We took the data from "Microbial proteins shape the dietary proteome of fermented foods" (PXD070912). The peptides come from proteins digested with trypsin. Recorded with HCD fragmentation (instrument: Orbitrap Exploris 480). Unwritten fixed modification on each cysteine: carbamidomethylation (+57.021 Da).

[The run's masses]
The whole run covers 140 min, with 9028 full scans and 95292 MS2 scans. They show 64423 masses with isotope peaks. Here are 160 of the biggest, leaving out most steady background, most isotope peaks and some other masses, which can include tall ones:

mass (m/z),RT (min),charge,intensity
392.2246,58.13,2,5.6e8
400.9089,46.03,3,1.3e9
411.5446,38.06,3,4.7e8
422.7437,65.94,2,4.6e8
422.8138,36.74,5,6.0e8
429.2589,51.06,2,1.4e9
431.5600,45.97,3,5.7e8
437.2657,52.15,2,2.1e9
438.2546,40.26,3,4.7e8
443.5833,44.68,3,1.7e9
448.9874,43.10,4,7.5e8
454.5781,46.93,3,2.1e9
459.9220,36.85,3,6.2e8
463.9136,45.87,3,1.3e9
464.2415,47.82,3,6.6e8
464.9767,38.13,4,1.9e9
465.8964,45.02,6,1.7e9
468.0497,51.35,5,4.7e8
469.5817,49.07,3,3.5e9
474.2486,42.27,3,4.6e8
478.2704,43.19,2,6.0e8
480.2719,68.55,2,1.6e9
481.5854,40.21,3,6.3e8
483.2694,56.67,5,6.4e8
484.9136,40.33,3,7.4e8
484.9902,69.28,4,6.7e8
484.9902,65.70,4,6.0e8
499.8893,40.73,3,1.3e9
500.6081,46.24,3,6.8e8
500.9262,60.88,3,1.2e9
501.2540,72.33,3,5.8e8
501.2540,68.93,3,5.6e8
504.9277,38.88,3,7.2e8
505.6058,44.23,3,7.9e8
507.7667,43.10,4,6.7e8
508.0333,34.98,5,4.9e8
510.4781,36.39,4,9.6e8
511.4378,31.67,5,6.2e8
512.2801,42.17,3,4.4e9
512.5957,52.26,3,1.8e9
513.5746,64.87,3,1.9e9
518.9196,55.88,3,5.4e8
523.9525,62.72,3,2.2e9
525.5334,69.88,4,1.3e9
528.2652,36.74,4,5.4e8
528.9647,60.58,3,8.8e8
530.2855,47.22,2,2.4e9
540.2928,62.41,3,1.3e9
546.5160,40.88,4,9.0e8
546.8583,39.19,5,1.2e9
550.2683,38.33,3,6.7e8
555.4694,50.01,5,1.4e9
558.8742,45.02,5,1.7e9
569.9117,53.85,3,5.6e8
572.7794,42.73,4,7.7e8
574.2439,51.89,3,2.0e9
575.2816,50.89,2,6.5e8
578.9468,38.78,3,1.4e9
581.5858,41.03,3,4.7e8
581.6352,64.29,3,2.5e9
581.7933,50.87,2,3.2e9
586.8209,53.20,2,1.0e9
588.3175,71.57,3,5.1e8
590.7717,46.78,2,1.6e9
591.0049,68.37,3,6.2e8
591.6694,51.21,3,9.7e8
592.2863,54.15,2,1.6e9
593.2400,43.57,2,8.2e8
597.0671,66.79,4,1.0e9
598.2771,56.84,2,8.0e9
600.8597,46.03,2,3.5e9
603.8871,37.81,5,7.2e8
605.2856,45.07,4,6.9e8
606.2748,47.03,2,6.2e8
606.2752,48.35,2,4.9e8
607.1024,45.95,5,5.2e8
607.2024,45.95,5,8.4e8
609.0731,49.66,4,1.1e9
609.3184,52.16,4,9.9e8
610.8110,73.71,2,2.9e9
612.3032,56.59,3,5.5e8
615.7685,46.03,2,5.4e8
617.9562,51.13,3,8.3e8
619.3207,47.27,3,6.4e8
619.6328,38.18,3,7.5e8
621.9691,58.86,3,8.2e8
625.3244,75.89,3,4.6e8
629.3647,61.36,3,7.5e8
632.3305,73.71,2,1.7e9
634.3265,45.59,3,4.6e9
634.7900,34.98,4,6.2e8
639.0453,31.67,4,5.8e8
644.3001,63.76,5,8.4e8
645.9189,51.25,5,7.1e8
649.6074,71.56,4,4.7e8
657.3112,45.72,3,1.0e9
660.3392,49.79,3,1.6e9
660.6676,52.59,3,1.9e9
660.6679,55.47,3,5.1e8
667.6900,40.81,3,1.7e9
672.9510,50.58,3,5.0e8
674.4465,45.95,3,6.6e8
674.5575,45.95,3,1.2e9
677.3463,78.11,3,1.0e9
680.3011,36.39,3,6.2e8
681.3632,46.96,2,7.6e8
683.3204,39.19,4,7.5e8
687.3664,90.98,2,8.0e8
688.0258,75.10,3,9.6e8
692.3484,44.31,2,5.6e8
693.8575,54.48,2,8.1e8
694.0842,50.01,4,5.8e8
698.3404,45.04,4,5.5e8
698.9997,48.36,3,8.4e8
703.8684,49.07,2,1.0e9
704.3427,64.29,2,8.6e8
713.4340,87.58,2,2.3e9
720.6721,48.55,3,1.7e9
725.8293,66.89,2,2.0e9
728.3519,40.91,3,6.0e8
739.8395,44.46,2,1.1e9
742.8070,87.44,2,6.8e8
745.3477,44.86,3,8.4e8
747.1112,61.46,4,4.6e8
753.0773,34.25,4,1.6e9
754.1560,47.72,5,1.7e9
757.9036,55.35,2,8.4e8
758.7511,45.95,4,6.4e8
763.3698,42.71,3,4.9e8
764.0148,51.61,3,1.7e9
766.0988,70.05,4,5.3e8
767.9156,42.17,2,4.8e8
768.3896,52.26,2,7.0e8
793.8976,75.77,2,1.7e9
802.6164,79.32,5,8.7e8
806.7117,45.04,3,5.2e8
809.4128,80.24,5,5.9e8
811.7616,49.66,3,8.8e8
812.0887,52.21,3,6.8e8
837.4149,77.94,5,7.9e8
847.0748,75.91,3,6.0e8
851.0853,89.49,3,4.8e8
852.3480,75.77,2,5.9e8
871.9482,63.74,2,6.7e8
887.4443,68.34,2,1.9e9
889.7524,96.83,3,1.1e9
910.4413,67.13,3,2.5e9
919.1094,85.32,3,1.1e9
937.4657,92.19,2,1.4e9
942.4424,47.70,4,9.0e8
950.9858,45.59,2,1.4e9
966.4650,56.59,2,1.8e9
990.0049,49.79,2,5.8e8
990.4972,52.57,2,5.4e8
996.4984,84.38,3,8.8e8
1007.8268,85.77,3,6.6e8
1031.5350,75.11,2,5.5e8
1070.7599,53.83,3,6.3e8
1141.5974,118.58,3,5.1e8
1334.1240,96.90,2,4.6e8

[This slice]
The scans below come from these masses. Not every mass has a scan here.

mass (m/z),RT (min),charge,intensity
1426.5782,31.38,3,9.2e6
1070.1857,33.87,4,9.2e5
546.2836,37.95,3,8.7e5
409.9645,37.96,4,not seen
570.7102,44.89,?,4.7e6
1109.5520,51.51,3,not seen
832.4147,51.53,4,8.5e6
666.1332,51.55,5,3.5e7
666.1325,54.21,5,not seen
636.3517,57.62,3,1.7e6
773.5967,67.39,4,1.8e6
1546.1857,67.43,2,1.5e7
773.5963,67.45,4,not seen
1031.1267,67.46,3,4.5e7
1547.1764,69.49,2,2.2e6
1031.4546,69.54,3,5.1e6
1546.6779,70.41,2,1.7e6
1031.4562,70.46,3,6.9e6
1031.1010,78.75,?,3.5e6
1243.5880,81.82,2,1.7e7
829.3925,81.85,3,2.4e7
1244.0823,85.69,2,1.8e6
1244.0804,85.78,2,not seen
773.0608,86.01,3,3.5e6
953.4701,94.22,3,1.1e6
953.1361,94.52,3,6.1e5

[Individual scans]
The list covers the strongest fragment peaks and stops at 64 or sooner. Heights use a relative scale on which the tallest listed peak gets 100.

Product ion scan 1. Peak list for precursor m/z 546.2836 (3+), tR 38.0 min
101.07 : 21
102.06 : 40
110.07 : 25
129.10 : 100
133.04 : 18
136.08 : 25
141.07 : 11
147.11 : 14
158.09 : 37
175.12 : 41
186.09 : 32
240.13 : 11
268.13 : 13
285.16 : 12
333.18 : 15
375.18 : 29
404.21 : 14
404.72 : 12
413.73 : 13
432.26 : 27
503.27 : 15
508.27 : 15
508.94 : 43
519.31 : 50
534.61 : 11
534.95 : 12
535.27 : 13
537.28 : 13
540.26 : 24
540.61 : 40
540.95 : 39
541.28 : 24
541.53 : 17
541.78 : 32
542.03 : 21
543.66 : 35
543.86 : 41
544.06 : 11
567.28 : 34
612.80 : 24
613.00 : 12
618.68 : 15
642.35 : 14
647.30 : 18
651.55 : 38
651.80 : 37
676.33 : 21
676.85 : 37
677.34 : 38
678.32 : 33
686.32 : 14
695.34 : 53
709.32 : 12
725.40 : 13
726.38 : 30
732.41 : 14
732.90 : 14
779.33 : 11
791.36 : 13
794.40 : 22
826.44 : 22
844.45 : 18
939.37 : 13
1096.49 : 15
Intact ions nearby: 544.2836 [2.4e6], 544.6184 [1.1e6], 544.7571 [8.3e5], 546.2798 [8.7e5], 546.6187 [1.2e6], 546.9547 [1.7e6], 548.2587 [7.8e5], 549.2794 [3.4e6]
Top hit: NAVKKFGTDEDGLSR (99%)
Ion assignments: 102.06 imm(E); 158.09 a2; 175.12 y1; 186.09 b2; 268.13 b3-NH3; 285.16 b3; 432.26 y4; 508.27 y14(3+); 540.61 prec-NH3(3+); 612.80 y11(2+); 676.33 y6; 676.85 y12(2+); 677.34 y12(2+) iso1; 726.38 y13(2+); 791.36 y7; 1096.49 y10

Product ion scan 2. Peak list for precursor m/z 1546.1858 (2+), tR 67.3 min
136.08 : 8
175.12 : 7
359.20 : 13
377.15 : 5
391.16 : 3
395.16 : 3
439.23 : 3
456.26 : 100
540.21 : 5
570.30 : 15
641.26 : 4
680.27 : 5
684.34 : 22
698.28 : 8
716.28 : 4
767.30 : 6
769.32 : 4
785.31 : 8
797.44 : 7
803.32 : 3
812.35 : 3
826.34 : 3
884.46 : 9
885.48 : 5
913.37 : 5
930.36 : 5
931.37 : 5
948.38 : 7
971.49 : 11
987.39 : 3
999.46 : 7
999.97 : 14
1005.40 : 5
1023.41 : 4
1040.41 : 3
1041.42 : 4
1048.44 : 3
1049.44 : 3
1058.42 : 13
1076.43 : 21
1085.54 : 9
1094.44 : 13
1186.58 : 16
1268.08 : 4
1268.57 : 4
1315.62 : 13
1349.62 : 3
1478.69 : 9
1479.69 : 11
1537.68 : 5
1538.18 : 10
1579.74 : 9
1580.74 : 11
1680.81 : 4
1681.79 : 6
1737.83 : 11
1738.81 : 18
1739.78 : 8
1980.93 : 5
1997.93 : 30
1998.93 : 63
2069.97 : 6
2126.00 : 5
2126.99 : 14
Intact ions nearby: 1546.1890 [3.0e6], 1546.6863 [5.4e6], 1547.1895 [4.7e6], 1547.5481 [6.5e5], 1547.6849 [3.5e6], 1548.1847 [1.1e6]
Top hit: GSYSYGTSYGAPYGTTYETNSSINNPPSR (99%)
Ion assignments: 136.08 imm(Y); 175.12 y1; 359.20 y3; 377.15 b4-H2O; 395.16 b4; 439.23 y4-NH3; 456.26 y4; 540.21 b5-H2O; 570.30 y5; 684.34 y6; 698.28 b7-H2O; 716.28 b7; 785.31 b8-H2O; 797.44 y7; 803.32 b8; 884.46 y8; 948.38 b9-H2O; 971.49 y9; 999.46 y18(2+); 999.97 y18(2+) iso1; 1005.40 b10-H2O; 1023.41 b10; 1076.43 b11-H2O; 1085.54 y10; 1094.44 b11; 1186.58 y11; 1315.62 y12; 1478.69 y13; 1479.69 y13 iso1; 1537.68 prec-NH3(2+); 1538.18 prec-NH3(2+) iso1; 1579.74 y14; 1580.74 y14 iso1; 1680.81 y15; 1997.93 y18; 1998.93 y18 iso1; 2126.00 y20

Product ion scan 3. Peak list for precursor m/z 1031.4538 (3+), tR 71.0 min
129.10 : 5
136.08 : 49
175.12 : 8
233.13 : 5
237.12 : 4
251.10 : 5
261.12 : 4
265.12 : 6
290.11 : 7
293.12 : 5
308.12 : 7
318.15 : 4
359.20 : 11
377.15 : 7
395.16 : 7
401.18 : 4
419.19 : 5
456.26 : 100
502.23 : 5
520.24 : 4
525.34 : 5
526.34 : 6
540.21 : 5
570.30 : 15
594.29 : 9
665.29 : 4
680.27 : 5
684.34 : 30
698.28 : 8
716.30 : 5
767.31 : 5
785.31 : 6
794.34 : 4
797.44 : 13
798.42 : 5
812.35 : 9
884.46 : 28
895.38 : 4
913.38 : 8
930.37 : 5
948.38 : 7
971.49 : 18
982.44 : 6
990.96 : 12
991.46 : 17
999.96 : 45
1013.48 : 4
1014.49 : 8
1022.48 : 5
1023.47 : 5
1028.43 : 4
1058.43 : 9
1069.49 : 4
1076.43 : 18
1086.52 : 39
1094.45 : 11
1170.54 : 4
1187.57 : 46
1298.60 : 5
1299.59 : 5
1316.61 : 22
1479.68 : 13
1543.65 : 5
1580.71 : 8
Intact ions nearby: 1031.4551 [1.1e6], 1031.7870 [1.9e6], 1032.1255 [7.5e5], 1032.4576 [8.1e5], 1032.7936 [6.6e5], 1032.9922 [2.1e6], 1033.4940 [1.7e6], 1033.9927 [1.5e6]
Relative to scan 2, this peptide measures about 0.98 Da heavier. Shared peaks include that scan's y1, y3, y4, y5, y6, y7, y8 and y9. Moved by the same mass: scan 2's y10 to 1086.52, y11 to 1187.57, y12 to 1316.61, y13 to 1479.68, y14 to 1580.71.
Top hit: GSYSYGTSYGAPYGTTYETN(+0.98)SSINNPPSR (99%)
Ion assignments: 136.08 imm(Y); 175.12 y1; 233.13 int PY-CO; 237.12 int TY-CO; 251.10 int SY; 261.12 int PY; 265.12 int TY; 290.11 b3-H2O; 293.12 int YE; 308.12 b3; 318.15 int PYG; 359.20 y3; 377.15 b4-H2O; 395.16 b4; 419.19 int PYGT; 456.26 y4; 520.24 int PYGTT; 540.21 b5-H2O; 570.30 y5; 594.29 y11(2+); 684.34 y6; 698.28 b7-H2O; 716.30 b7; 785.31 b8-H2O; 797.44 y7; 884.46 y8; 948.38 b9-H2O; 971.49 y9; 990.96 y18-H2O(2+); 991.46 y18-H2O(2+) iso1; 999.96 y18(2+); 1069.49 y10-NH3; 1076.43 b11-H2O; 1086.52 y10; 1094.45 b11; 1170.54 y11-NH3; 1187.57 y11; 1298.60 y12-H2O; 1299.59 y12-NH3; 1316.61 y12; 1479.68 y13; 1580.71 y14

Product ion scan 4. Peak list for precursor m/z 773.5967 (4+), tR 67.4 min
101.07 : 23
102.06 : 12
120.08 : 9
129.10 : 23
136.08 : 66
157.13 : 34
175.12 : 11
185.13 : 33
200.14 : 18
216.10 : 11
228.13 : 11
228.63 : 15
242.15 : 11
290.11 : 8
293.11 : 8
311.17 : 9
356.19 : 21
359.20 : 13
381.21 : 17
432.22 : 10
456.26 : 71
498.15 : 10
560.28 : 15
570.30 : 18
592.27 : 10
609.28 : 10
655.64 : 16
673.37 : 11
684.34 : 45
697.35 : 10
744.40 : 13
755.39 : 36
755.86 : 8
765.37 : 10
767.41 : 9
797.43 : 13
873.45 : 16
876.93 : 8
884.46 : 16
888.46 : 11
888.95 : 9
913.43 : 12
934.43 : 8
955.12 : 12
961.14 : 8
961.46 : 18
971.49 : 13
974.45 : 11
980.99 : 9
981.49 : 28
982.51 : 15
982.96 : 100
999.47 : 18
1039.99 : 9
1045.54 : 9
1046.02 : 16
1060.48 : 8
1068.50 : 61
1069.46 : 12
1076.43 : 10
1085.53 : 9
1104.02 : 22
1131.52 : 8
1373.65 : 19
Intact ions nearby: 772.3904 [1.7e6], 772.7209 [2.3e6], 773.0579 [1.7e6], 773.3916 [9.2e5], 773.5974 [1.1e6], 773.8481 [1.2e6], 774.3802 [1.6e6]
The same neutral mass as scan 2, in a different charge state and at about the same time. Recurring here: scan 2's y4, y5, y6, y7, y8, y9, y10 and y18(2+).
Top hit: GSYSYGTSYGAPYGTTYETNSSINNPPSR (90%)
Ion assignments: 102.06 imm(E); 136.08 imm(Y); 175.12 y1; 228.63 y4(2+); 290.11 b3-H2O; 359.20 y3; 456.26 y4; 570.30 y5; 684.34 y6; 797.43 y7; 884.46 y8; 971.49 y9; 999.47 y18(2+); 1068.50 y10-NH3; 1076.43 b11-H2O; 1085.53 y10

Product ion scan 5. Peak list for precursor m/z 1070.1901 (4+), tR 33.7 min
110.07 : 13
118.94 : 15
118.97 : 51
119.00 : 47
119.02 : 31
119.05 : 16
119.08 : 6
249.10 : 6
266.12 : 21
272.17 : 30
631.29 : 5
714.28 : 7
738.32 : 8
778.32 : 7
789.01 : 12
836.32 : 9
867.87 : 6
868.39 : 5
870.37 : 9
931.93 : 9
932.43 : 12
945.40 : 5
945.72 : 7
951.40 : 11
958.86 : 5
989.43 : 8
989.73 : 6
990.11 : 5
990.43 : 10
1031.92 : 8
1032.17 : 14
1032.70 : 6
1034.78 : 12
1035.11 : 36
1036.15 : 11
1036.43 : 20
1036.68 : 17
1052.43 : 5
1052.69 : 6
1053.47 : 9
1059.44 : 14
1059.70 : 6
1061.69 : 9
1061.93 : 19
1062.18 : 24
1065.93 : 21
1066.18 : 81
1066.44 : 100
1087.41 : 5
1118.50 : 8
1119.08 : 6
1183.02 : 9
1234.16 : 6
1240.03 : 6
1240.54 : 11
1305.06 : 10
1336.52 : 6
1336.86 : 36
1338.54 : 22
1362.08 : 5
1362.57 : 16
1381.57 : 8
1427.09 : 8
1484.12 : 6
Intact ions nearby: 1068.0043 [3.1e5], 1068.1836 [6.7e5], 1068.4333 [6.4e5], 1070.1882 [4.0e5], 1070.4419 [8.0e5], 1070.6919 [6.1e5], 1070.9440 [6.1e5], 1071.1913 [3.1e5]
Top hit: HQGKESEEEEEDQDEDEEQDKESQESEGSESQREPR (90%)
Ion assignments: 110.07 imm(H); 249.10 b2-NH3; 266.12 b2; 272.17 y2; 631.29 y11(2+); 714.28 b12(2+); 778.32 b13(2+); 867.87 y15(2+); 931.93 y16(2+); 932.43 y16(2+) iso1; 989.43 y17(2+); 1036.43 b9-H2O; 1053.47 y18(2+); 1065.93 prec-NH3(4+); 1066.18 prec-NH3(4+) iso1; 1066.44 prec-NH3(4+) iso2; 1240.03 y21(2+); 1240.54 y21(2+) iso1; 1362.08 y23(2+)

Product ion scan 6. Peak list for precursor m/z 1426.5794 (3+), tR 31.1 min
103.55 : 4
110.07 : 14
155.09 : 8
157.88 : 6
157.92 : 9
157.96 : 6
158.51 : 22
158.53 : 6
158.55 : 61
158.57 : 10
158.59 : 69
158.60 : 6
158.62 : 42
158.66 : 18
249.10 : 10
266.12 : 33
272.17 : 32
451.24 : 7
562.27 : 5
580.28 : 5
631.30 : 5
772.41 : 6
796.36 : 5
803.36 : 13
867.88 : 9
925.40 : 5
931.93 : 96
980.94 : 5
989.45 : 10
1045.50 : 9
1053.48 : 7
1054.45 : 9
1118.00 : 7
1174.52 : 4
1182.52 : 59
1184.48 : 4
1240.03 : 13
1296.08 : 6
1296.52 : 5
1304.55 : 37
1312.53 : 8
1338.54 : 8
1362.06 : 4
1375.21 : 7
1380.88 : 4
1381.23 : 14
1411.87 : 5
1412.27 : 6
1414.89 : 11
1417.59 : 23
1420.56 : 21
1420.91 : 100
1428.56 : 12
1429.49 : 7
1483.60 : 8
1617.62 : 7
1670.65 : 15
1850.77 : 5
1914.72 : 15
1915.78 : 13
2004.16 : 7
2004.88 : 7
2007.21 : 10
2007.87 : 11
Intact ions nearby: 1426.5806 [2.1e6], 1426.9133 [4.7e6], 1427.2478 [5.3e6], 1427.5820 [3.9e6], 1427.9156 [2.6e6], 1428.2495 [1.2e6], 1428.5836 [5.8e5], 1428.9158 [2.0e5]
The same neutral mass as scan 5, in a different charge state, but 3 min earlier. Shared peaks include scan 5's y2, y11(2+), y15(2+), y16(2+), y17(2+), y18(2+), y21(2+) and y23(2+).
Top hit: HQGKESEEEEEDQDEDEEQDKESQESEGSESQREPR (99%)
Ion assignments: 110.07 imm(H); 249.10 b2-NH3; 266.12 b2; 272.17 y2; 451.24 b4; 562.27 b5-H2O; 580.28 b5; 631.30 y11(2+); 772.41 y6; 796.36 b7; 803.36 y14(2+); 867.88 y15(2+); 925.40 b8; 931.93 y16(2+); 980.94 y17-NH3(2+); 989.45 y17(2+); 1045.50 y9; 1053.48 y18(2+); 1054.45 b9; 1118.00 y19(2+); 1182.52 y20(2+); 1240.03 y21(2+); 1304.55 y22(2+); 1312.53 b11; 1362.06 y23(2+); 1417.59 y24-NH3(2+); 1420.56 prec-H2O(3+); 1420.91 prec-NH3(3+); 1483.60 y25(2+); 1670.65 b14; 1914.72 b16

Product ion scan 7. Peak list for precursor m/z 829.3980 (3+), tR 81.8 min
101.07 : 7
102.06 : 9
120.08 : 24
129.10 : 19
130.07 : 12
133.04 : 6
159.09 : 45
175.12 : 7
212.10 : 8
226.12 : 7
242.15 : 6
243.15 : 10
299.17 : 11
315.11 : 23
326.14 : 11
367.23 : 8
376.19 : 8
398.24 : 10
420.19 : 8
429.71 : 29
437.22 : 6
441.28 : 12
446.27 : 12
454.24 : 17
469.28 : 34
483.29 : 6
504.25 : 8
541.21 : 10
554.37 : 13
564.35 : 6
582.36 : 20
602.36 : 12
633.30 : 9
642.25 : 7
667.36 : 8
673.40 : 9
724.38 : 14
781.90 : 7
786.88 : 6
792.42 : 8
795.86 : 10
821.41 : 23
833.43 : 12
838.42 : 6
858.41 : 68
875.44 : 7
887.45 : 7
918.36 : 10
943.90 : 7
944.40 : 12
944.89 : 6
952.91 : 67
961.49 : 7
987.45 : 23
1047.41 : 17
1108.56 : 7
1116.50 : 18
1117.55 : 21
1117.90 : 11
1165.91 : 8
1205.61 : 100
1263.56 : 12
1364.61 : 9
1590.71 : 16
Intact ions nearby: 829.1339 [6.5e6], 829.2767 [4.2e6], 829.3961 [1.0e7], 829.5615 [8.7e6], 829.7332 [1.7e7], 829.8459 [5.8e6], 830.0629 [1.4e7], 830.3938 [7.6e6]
Top hit: GALGVAIPGCPETFEEPQEQSNR (99%)
Ion assignments: 101.07 a2; 102.06 imm(E); 120.08 imm(F); 133.04 imm(C(cam)); 175.12 y1; 226.12 int PQ; 242.15 b3; 299.17 b4; 315.11 int PGC; 376.19 y3; 398.24 b5; 429.71 y7(2+); 441.28 a6; 469.28 b6; 504.25 y4; 541.21 int PGCPE; 564.35 b7-H2O; 582.36 b7; 633.30 y5; 642.25 int PGCPET; 795.86 y13(2+); 858.41 y7; 943.90 y16-H2O(2+); 944.40 y16-NH3(2+); 952.91 y16(2+); 987.45 y8; 1116.50 y9; 1263.56 y10; 1364.61 y11; 1590.71 y13

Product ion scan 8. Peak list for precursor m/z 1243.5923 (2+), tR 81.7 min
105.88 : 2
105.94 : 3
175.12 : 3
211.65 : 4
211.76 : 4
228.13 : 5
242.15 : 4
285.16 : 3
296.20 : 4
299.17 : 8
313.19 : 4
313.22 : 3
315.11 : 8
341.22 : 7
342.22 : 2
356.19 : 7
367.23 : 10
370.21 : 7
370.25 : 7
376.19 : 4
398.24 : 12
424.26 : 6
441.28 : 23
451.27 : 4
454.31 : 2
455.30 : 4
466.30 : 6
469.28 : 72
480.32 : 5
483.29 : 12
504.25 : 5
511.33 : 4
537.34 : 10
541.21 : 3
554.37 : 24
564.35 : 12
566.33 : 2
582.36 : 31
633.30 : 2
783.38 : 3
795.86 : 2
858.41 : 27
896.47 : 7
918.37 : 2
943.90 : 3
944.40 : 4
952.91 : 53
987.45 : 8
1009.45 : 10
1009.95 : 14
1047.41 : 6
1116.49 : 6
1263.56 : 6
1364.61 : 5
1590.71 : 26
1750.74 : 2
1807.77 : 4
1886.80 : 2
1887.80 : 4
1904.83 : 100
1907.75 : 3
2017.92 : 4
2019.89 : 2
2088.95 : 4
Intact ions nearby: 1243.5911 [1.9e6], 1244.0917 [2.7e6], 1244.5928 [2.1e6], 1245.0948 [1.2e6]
Same neutral mass as scan 7, at another charge and at about the same time. The peaks in common include scan 7's y7, y8, y9, y10, y11, y13, y13(2+) and y16(2+).
Top hit: GALGVAIPGCPETFEEPQEQSNR (99%)
Ion assignments: 175.12 y1; 228.13 int GVA; 242.15 b3; 299.17 b4; 315.11 int PGC; 341.22 int ALGV; 370.25 a5; 376.19 y3; 398.24 b5; 441.28 a6; 451.27 b6-H2O; 469.28 b6; 504.25 y4; 541.21 int PGCPE; 554.37 a7; 564.35 b7-H2O; 582.36 b7; 633.30 y5; 795.86 y13(2+); 858.41 y7; 896.47 b10; 943.90 y16-H2O(2+); 944.40 y16-NH3(2+); 952.91 y16(2+); 987.45 y8; 1009.45 y17(2+); 1009.95 y17(2+) iso1; 1116.49 y9; 1263.56 y10; 1364.61 y11; 1590.71 y13; 1750.74 y14; 1807.77 y15; 1886.80 y16-H2O; 1887.80 y16-NH3

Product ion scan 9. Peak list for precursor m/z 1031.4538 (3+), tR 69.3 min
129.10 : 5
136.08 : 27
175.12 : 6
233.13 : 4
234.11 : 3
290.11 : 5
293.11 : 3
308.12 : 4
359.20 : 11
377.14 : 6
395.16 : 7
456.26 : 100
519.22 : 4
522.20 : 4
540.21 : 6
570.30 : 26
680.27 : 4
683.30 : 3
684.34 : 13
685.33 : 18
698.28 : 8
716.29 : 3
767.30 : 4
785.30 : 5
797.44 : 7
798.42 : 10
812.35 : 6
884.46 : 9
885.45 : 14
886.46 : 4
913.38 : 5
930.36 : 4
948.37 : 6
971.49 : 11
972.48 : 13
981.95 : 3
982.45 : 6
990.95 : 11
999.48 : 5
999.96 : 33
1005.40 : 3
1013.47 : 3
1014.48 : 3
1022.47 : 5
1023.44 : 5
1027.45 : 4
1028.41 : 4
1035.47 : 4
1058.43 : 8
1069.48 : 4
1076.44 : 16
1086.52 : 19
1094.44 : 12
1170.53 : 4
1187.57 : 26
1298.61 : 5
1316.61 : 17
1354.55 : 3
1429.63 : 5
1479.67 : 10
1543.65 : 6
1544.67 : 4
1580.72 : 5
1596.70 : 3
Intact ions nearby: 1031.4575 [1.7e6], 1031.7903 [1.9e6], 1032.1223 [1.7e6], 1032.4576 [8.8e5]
Same precursor as scan 3, but 2 min earlier. A modification may sit on another residue here, which would move the fragments between the two sites. Recurring here: scan 3's y4, y5, y10, y11, y12, y13, y14 and y18(2+).
Top hit: GSYSYGTSYGAPYGTTYETNSSIN(+0.98)NPPSR (80%); alternatively GSYSYGTSYGAPYGTTYETN(+0.98)SSINNPPSR (10%)
Ion assignments, taking the likeliest candidate: 136.08 imm(Y); 175.12 y1; 290.11 b3-H2O; 293.11 int YE; 308.12 b3; 359.20 y3; 377.14 b4-H2O; 395.16 b4; 456.26 y4; 540.21 b5-H2O; 570.30 y5; 685.33 y6; 698.28 b7-H2O; 716.29 b7; 785.30 b8-H2O; 798.42 y7; 885.45 y8; 948.37 b9-H2O; 972.48 y9; 990.95 y18-H2O(2+); 999.96 y18(2+); 1005.40 b10-H2O; 1035.47 y19(2+); 1076.44 b11-H2O; 1086.52 y10; 1094.44 b11; 1170.53 y11-NH3; 1187.57 y11; 1298.61 y12-H2O; 1316.61 y12; 1354.55 b13; 1479.67 y13; 1580.72 y14

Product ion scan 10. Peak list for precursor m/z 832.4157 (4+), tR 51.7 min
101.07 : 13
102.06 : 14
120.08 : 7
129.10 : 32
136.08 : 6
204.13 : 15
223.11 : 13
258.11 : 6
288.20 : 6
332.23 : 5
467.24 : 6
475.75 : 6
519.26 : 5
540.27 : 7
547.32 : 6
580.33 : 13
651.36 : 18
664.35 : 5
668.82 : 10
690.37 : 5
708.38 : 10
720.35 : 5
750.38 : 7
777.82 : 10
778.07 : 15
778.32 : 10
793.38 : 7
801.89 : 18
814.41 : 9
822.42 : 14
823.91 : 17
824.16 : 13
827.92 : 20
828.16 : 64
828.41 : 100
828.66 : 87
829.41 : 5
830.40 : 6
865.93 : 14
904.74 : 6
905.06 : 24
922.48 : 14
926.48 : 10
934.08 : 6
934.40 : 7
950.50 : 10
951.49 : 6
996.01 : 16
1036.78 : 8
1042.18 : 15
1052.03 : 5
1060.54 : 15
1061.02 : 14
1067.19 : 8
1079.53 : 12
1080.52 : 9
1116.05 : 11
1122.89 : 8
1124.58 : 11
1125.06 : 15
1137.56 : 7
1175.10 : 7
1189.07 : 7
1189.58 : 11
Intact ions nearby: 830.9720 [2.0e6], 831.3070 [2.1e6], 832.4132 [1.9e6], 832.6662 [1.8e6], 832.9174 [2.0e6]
Top hit: RFYLAGNQEQEFLKYQQEQGGHQSQKGK (99%)
Ion assignments: 101.07 imm(Q); 102.06 imm(E); 120.08 imm(F); 129.10 y1-H2O; 136.08 imm(Y); 204.13 y2; 258.11 int QE; 332.23 y3; 467.24 b3; 475.75 b8(2+); 519.26 y10-NH3(2+); 540.27 b9(2+); 547.32 y5; 580.33 b4; 651.36 b5; 664.35 y17(3+); 668.82 b11(2+); 690.37 b6-H2O; 708.38 b6; 720.35 y13(2+); 793.38 y27(4+); 801.89 y14(2+); 822.42 b7; 827.92 prec-H2O(4+); 828.16 prec-NH3(4+); 828.41 prec-NH3(4+) iso1; 828.66 prec-NH3(4+) iso2; 865.93 y15(2+); 922.48 y16(2+); 926.48 y9; 950.50 b8; 996.01 y17(2+); 1052.03 y18-NH3(2+); 1060.54 y18(2+); 1079.53 b9; 1116.05 y19-NH3(2+); 1189.07 y20(2+); 1189.58 b10-H2O

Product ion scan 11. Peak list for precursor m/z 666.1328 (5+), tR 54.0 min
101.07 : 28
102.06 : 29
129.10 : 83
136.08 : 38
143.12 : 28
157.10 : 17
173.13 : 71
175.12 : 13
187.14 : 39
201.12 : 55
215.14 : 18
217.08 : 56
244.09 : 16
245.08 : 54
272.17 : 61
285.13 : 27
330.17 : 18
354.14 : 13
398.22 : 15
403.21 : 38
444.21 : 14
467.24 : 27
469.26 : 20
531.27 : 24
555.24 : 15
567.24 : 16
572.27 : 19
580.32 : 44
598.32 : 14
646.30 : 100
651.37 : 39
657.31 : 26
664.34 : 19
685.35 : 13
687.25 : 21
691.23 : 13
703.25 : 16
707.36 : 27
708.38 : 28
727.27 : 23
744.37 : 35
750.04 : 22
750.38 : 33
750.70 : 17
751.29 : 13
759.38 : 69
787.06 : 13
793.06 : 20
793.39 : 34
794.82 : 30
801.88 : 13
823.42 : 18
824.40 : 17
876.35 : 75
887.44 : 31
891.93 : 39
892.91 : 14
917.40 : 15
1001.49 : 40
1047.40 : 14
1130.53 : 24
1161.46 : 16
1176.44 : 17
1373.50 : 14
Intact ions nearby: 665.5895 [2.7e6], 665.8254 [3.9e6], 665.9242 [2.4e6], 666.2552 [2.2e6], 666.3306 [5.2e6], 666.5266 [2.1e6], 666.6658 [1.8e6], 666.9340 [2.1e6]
The same neutral mass as scan 10, in a different charge state, but 2 min later. Recurring here: scan 10's b3, b4, b5, b6, y14(2+) and y17(3+).
Top hit: RFYLAGNQEQEFLKYQQEQGGHQSQKGK (90%)
Ion assignments: 101.07 imm(Q); 102.06 imm(E); 129.10 y1-H2O; 136.08 imm(Y); 467.24 b3; 580.32 b4; 651.37 b5; 664.34 y17(3+); 707.36 y18(3+); 708.38 b6; 750.04 y19(3+); 750.38 y19(3+) iso1; 793.06 y20(3+); 793.39 y20(3+) iso1; 801.88 y14(2+)

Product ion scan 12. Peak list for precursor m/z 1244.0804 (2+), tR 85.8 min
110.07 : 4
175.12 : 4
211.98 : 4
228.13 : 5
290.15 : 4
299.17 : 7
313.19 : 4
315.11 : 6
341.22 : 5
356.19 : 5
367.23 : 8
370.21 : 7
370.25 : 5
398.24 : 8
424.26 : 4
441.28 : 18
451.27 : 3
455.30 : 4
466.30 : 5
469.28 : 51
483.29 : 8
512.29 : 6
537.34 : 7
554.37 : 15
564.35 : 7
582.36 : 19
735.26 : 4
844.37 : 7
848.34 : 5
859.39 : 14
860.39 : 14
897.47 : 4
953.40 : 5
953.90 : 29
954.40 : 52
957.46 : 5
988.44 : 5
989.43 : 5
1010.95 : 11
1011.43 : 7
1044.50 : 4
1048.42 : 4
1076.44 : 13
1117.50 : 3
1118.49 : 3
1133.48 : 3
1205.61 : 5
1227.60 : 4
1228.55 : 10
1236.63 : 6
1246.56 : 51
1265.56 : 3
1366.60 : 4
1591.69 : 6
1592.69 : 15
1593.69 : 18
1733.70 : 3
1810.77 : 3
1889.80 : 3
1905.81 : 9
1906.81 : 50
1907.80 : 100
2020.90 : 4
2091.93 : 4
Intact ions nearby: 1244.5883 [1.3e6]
Relative to scan 7, this peptide measures about 0.97 Da heavier. Recurring here: scan 7's b4, b5, b6, b7 and y1. Shifted by that mass, divided by the ion's charge: scan 7's y7 to 859.39, y8 to 988.44, y13 to 1591.69, y16(2+) to 953.40.
Top hit: GALGVAIPGCPETFEEPQEQSN(+0.98)R (80%); alternatively none of these (20%)
Ion assignments: 175.12 y1; 228.13 int GVA; 290.15 y2; 299.17 b4; 315.11 int PGC; 341.22 int ALGV; 398.24 b5; 441.28 a6; 451.27 b6-H2O; 469.28 b6; 554.37 a7; 564.35 b7-H2O; 582.36 b7; 859.39 y7; 860.39 y7 iso1; 953.40 y16(2+); 988.44 y8; 1205.61 b13-H2O; 1591.69 y13; 1733.70 y14-H2O; 1905.81 y16

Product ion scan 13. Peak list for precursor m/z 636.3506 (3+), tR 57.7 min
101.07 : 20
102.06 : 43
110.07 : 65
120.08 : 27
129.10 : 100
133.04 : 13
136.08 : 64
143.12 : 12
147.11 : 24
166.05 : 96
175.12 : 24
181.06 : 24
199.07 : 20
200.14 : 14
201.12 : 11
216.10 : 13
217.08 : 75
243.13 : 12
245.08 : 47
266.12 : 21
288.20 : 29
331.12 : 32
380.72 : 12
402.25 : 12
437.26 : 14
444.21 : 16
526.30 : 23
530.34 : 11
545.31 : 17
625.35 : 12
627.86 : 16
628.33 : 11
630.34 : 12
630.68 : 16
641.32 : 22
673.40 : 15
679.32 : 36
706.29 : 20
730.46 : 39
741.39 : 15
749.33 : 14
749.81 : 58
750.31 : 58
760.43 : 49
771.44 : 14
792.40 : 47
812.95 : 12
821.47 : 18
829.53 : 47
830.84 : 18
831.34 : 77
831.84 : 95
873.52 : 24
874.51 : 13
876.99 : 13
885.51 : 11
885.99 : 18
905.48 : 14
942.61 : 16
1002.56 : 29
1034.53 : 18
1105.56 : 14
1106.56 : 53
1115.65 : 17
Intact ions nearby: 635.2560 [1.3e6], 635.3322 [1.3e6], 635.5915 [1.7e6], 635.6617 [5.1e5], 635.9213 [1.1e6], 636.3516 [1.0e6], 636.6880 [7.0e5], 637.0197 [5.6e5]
Top hit: HQQEGVILELSKEQIR (99%)
Ion assignments: 101.07 imm(Q); 102.06 imm(E); 110.07 imm(H); 175.12 y1; 266.12 b2; 288.20 y2; 380.72 y6(2+); 437.26 y7(2+); 545.31 y4; 630.34 prec-H2O(3+); 630.68 prec-NH3(3+); 673.40 y5; 679.32 b6; 760.43 y6; 792.40 b7; 812.95 y14-NH3(2+); 821.47 y14(2+); 873.52 y7; 876.99 y15-NH3(2+); 885.51 y15(2+); 905.48 b8; 1002.56 y8; 1034.53 b9; 1115.65 y9

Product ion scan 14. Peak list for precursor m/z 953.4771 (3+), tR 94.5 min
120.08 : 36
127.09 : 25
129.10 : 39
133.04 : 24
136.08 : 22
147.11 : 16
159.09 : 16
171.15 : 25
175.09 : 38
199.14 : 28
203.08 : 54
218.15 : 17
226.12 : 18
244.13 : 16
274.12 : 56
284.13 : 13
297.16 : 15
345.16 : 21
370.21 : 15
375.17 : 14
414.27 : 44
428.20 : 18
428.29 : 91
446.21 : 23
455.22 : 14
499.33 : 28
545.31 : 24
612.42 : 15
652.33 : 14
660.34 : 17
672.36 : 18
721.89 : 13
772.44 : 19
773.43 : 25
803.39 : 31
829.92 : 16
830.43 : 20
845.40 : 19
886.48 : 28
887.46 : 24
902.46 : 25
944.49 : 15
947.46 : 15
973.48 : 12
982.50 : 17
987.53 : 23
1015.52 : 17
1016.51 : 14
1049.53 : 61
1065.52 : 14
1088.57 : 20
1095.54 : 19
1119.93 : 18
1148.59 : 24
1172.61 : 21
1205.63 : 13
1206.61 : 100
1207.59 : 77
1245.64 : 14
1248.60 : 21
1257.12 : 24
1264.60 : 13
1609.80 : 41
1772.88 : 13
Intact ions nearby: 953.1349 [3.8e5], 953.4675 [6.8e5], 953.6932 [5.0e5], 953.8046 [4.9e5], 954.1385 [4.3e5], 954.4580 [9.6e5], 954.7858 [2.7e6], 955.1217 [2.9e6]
Top hit: AMAATPADVKEYPNSYVFEIDMPGLK as its M+1 isotope (90%)
Ion assignments: 120.08 imm(F); 129.10 y1-H2O; 136.08 imm(Y); 147.11 y1; 175.09 a2; 203.08 b2; 226.12 int AAT-H2O; 244.13 int AAT; 274.12 b3; 284.13 int PAD; 345.16 b4; 375.17 int MAAT; 414.27 y4; 428.20 b5-H2O; 446.21 b5; 545.31 y5; 660.34 y6; 773.43 y7; 902.46 y8; 947.46 prec-NH3(3+); 1015.52 y17(2+); 1049.53 y9; 1148.59 y10; 1206.61 y21(2+); 1248.60 b12; 1257.12 y22(2+); 1609.80 y14; 1772.88 y15

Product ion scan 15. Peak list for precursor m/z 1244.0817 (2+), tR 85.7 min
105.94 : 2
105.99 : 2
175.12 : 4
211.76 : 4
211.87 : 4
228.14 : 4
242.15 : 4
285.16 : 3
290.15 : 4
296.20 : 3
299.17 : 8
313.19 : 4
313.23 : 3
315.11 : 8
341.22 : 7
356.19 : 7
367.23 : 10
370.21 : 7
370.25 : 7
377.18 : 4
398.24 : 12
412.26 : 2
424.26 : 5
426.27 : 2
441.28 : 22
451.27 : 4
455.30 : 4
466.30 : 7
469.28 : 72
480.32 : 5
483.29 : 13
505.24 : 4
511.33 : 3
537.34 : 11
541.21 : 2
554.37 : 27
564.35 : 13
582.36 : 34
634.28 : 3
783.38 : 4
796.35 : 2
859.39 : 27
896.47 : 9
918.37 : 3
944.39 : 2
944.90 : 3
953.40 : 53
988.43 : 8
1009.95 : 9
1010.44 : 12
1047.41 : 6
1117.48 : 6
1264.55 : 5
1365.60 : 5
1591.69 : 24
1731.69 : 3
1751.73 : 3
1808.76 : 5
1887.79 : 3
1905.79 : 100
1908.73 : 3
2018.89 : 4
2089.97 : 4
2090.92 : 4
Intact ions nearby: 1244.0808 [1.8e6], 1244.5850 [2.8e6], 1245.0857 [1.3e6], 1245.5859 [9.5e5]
Against scan 7, the neutral mass is about 0.98 Da heavier. Shared peaks include scan 7's b3, b4, b5, b6, b7 and y1. Moved by the same mass: scan 7's y3 to 377.18, y4 to 505.24, y5 to 634.28, y7 to 859.39, y8 to 988.43.
Top hit: GALGVAIPGCPETFEEPQEQSN(+0.98)R (99%)
Ion assignments: 175.12 y1; 228.14 int GVA; 242.15 b3; 290.15 y2; 299.17 b4; 315.11 int PGC; 341.22 int ALGV; 370.25 a5; 377.18 y3; 398.24 b5; 441.28 a6; 451.27 b6-H2O; 469.28 b6; 505.24 y4; 541.21 int PGCPE; 554.37 a7; 564.35 b7-H2O; 582.36 b7; 634.28 y5; 796.35 y13(2+); 859.39 y7; 896.47 b10; 944.39 y16-H2O(2+); 944.90 y16-H2O(2+) iso1; 953.40 y16(2+); 988.43 y8; 1009.95 y17(2+); 1010.44 y17(2+) iso1; 1117.48 y9; 1264.55 y10; 1365.60 y11; 1591.69 y13; 1751.73 y14; 1808.76 y15; 1887.79 y16-H2O; 1905.79 y16; 2018.89 y17

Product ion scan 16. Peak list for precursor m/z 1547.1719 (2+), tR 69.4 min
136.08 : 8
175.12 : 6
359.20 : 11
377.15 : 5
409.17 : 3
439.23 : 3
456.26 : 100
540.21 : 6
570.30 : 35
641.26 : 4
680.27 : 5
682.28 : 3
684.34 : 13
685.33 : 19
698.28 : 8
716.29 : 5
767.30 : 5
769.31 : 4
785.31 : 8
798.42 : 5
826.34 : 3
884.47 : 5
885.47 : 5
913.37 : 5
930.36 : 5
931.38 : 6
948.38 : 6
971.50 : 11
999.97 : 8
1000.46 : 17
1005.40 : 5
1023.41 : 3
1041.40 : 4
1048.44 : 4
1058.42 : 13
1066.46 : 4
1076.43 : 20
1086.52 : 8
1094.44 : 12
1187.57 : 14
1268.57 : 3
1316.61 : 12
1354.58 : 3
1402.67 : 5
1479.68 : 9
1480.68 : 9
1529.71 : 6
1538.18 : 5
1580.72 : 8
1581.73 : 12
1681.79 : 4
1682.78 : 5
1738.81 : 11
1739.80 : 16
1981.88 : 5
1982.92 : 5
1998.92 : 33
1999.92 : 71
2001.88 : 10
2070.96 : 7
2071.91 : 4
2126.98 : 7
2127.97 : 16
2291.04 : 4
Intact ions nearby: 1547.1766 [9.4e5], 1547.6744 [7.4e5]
Top hit: unidentified

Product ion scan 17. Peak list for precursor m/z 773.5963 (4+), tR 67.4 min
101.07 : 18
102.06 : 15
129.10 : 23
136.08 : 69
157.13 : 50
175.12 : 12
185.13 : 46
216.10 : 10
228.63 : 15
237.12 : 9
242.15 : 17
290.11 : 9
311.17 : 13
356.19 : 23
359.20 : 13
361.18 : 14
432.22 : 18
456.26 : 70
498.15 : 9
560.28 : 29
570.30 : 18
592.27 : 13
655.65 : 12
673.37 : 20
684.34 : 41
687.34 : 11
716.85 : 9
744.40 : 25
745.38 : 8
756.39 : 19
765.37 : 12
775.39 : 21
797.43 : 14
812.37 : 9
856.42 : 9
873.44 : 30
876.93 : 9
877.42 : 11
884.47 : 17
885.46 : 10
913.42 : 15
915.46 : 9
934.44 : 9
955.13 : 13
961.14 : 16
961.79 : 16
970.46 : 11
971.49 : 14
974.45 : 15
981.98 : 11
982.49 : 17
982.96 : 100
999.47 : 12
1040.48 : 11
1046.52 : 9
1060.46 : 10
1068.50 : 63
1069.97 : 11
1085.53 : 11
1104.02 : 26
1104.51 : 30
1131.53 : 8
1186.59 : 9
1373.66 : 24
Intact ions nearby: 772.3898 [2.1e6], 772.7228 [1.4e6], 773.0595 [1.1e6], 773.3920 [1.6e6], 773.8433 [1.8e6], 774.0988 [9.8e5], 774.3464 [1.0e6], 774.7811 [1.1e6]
Same neutral mass as scan 2, at another charge and at about the same time. Shared peaks include that scan's y5, y6, y7, y8, y9, y10, y11 and y18(2+).
Top hit: GSYSYGTSYGAPYGTTYETNSSINNPPSR (90%)
Ion assignments: 102.06 imm(E); 136.08 imm(Y); 175.12 y1; 228.63 y4(2+); 290.11 b3-H2O; 359.20 y3; 456.26 y4; 570.30 y5; 684.34 y6; 797.43 y7; 884.47 y8; 971.49 y9; 999.47 y18(2+); 1068.50 y10-NH3; 1085.53 y10; 1186.59 y11

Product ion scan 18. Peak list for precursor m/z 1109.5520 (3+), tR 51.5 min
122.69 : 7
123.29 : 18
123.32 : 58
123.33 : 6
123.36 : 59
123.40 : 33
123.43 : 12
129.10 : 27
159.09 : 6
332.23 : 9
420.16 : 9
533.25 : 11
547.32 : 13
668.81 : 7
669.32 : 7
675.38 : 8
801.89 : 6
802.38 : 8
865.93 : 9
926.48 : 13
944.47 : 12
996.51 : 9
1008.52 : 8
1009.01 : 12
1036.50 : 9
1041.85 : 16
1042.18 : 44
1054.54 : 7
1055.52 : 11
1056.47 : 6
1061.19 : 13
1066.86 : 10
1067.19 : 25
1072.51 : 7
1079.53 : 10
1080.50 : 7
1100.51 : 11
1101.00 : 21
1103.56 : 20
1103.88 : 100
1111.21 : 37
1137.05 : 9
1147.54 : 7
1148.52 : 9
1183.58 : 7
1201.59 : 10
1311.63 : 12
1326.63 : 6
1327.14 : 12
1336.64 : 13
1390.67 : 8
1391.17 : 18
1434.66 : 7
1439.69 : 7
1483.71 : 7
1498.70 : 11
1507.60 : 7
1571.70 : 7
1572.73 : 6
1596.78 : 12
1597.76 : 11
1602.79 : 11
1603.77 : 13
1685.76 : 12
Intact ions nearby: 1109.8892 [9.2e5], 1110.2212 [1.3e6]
Same neutral mass as scan 10, in a different charge state and at about the same time. Shared peaks include that scan's b9, b11(2+), y3, y5, y9, y14(2+) and y15(2+).
Top hit: RFYLAGNQEQEFLKYQQEQGGHQSQKGK (90%)
Ion assignments: 129.10 y1-H2O; 332.23 y3; 547.32 y5; 668.81 b11(2+); 675.38 y6; 801.89 y14(2+); 865.93 y15(2+); 926.48 y9; 944.47 b15(2+); 1008.52 b16(2+); 1054.54 y10; 1079.53 b9; 1103.56 prec-H2O(3+); 1103.88 prec-NH3(3+); 1137.05 b18(2+); 1183.58 y11; 1311.63 y12; 1326.63 b22(2+); 1327.14 b22(2+) iso1; 1336.64 b11; 1390.67 b23(2+); 1391.17 b23(2+) iso1; 1439.69 y13; 1483.71 b12; 1596.78 b13; 1602.79 y14

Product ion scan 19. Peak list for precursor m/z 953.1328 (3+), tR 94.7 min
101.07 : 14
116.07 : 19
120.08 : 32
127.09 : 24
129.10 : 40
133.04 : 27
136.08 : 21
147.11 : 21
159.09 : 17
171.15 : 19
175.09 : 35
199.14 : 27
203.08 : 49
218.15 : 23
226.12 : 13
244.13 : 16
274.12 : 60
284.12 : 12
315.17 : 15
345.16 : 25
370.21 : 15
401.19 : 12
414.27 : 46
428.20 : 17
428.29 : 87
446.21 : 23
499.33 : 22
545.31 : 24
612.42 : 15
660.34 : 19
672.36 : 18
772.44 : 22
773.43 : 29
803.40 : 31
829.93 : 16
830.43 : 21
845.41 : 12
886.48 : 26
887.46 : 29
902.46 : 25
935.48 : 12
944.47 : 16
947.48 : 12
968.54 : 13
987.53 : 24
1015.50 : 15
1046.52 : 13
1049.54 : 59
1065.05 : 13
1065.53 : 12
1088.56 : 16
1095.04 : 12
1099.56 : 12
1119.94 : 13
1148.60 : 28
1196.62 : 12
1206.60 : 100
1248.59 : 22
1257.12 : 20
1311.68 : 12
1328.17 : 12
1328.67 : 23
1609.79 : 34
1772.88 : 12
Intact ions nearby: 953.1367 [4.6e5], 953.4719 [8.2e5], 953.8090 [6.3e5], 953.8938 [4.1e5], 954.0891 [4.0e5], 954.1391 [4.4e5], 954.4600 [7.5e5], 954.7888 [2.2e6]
Top hit: AMAATPADVKEYPNSYVFEIDMPGLK (99%)
Ion assignments: 120.08 imm(F); 129.10 y1-H2O; 136.08 imm(Y); 147.11 y1; 175.09 a2; 203.08 b2; 226.12 int AAT-H2O; 244.13 int AAT; 274.12 b3; 284.12 int PAD; 345.16 b4; 414.27 y4; 428.20 b5-H2O; 446.21 b5; 545.31 y5; 660.34 y6; 773.43 y7; 902.46 y8; 1015.50 y17(2+); 1049.54 y9; 1065.05 y18(2+); 1148.60 y10; 1206.60 y21(2+); 1248.59 b12; 1257.12 y22(2+); 1311.68 y11; 1328.17 y24(2+); 1328.67 y24(2+) iso1; 1609.79 y14; 1772.88 y15

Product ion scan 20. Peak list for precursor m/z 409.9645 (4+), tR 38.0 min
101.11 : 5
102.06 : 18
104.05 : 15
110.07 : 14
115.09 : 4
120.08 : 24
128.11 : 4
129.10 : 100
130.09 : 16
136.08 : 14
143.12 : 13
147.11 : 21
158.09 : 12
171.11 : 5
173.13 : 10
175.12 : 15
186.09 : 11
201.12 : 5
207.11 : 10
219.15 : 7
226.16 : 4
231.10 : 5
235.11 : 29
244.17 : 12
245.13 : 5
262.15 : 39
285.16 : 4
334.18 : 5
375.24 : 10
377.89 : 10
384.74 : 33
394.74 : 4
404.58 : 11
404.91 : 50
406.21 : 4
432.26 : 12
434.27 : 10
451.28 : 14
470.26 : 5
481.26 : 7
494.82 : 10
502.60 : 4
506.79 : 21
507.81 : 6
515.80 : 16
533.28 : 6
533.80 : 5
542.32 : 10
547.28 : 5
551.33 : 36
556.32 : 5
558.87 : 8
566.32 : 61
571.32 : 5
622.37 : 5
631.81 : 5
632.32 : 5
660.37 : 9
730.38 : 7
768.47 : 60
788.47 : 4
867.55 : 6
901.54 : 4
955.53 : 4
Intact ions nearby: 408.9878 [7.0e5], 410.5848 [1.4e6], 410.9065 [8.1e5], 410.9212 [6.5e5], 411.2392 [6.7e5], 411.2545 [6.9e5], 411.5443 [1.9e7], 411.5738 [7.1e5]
The same neutral mass as scan 1, in a different charge state and at about the same time. The peaks in common include that scan's b2, b3, y1 and y4.
Top hit: NAVKKFGTDEDGLSR (99%)
Ion assignments: 101.11 imm(K); 102.06 imm(E); 120.08 imm(F); 158.09 a2; 175.12 y1; 186.09 b2; 245.13 y2-NH3; 262.15 y2; 285.16 b3; 375.24 y3; 432.26 y4; 481.26 b9(2+); 547.28 y5; 631.81 b12(2+); 632.32 b12(2+) iso1

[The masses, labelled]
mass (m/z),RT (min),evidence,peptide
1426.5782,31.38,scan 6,HQGKESEEEEEDQDEDEEQDKESQESEGSESQREPR
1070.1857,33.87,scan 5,HQGKESEEEEEDQDEDEEQDKESQESEGSESQREPR
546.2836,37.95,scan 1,NAVKKFGTDEDGLSR
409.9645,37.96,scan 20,NAVKKFGTDEDGLSR
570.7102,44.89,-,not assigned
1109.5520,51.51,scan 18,RFYLAGNQEQEFLKYQQEQGGHQSQKGK
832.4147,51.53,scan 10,RFYLAGNQEQEFLKYQQEQGGHQSQKGK
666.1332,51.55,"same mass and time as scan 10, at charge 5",RFYLAGNQEQEFLKYQQEQGGHQSQKGK
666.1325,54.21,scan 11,RFYLAGNQEQEFLKYQQEQGGHQSQKGK
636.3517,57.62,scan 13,HQQEGVILELSKEQIR
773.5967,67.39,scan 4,GSYSYGTSYGAPYGTTYETNSSINNPPSR
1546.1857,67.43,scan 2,GSYSYGTSYGAPYGTTYETNSSINNPPSR
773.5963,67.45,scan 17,GSYSYGTSYGAPYGTTYETNSSINNPPSR
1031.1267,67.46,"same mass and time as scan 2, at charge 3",GSYSYGTSYGAPYGTTYETNSSINNPPSR
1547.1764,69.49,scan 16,not assigned
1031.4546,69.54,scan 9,GSYSYGTSYGAPYGTTYETNSSIN(+0.98)NPPSR (site uncertain)
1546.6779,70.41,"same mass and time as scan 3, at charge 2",GSYSYGTSYGAPYGTTYETN(+0.98)SSINNPPSR
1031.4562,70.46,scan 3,GSYSYGTSYGAPYGTTYETN(+0.98)SSINNPPSR
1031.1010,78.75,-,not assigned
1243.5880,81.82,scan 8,GALGVAIPGCPETFEEPQEQSNR
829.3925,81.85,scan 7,GALGVAIPGCPETFEEPQEQSNR
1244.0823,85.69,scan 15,GALGVAIPGCPETFEEPQEQSN(+0.98)R
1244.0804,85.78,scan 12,GALGVAIPGCPETFEEPQEQSN(+0.98)R (uncertain)
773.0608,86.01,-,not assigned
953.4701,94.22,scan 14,AMAATPADVKEYPNSYVFEIDMPGLK as its M+1 isotope
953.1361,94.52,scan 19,AMAATPADVKEYPNSYVFEIDMPGLK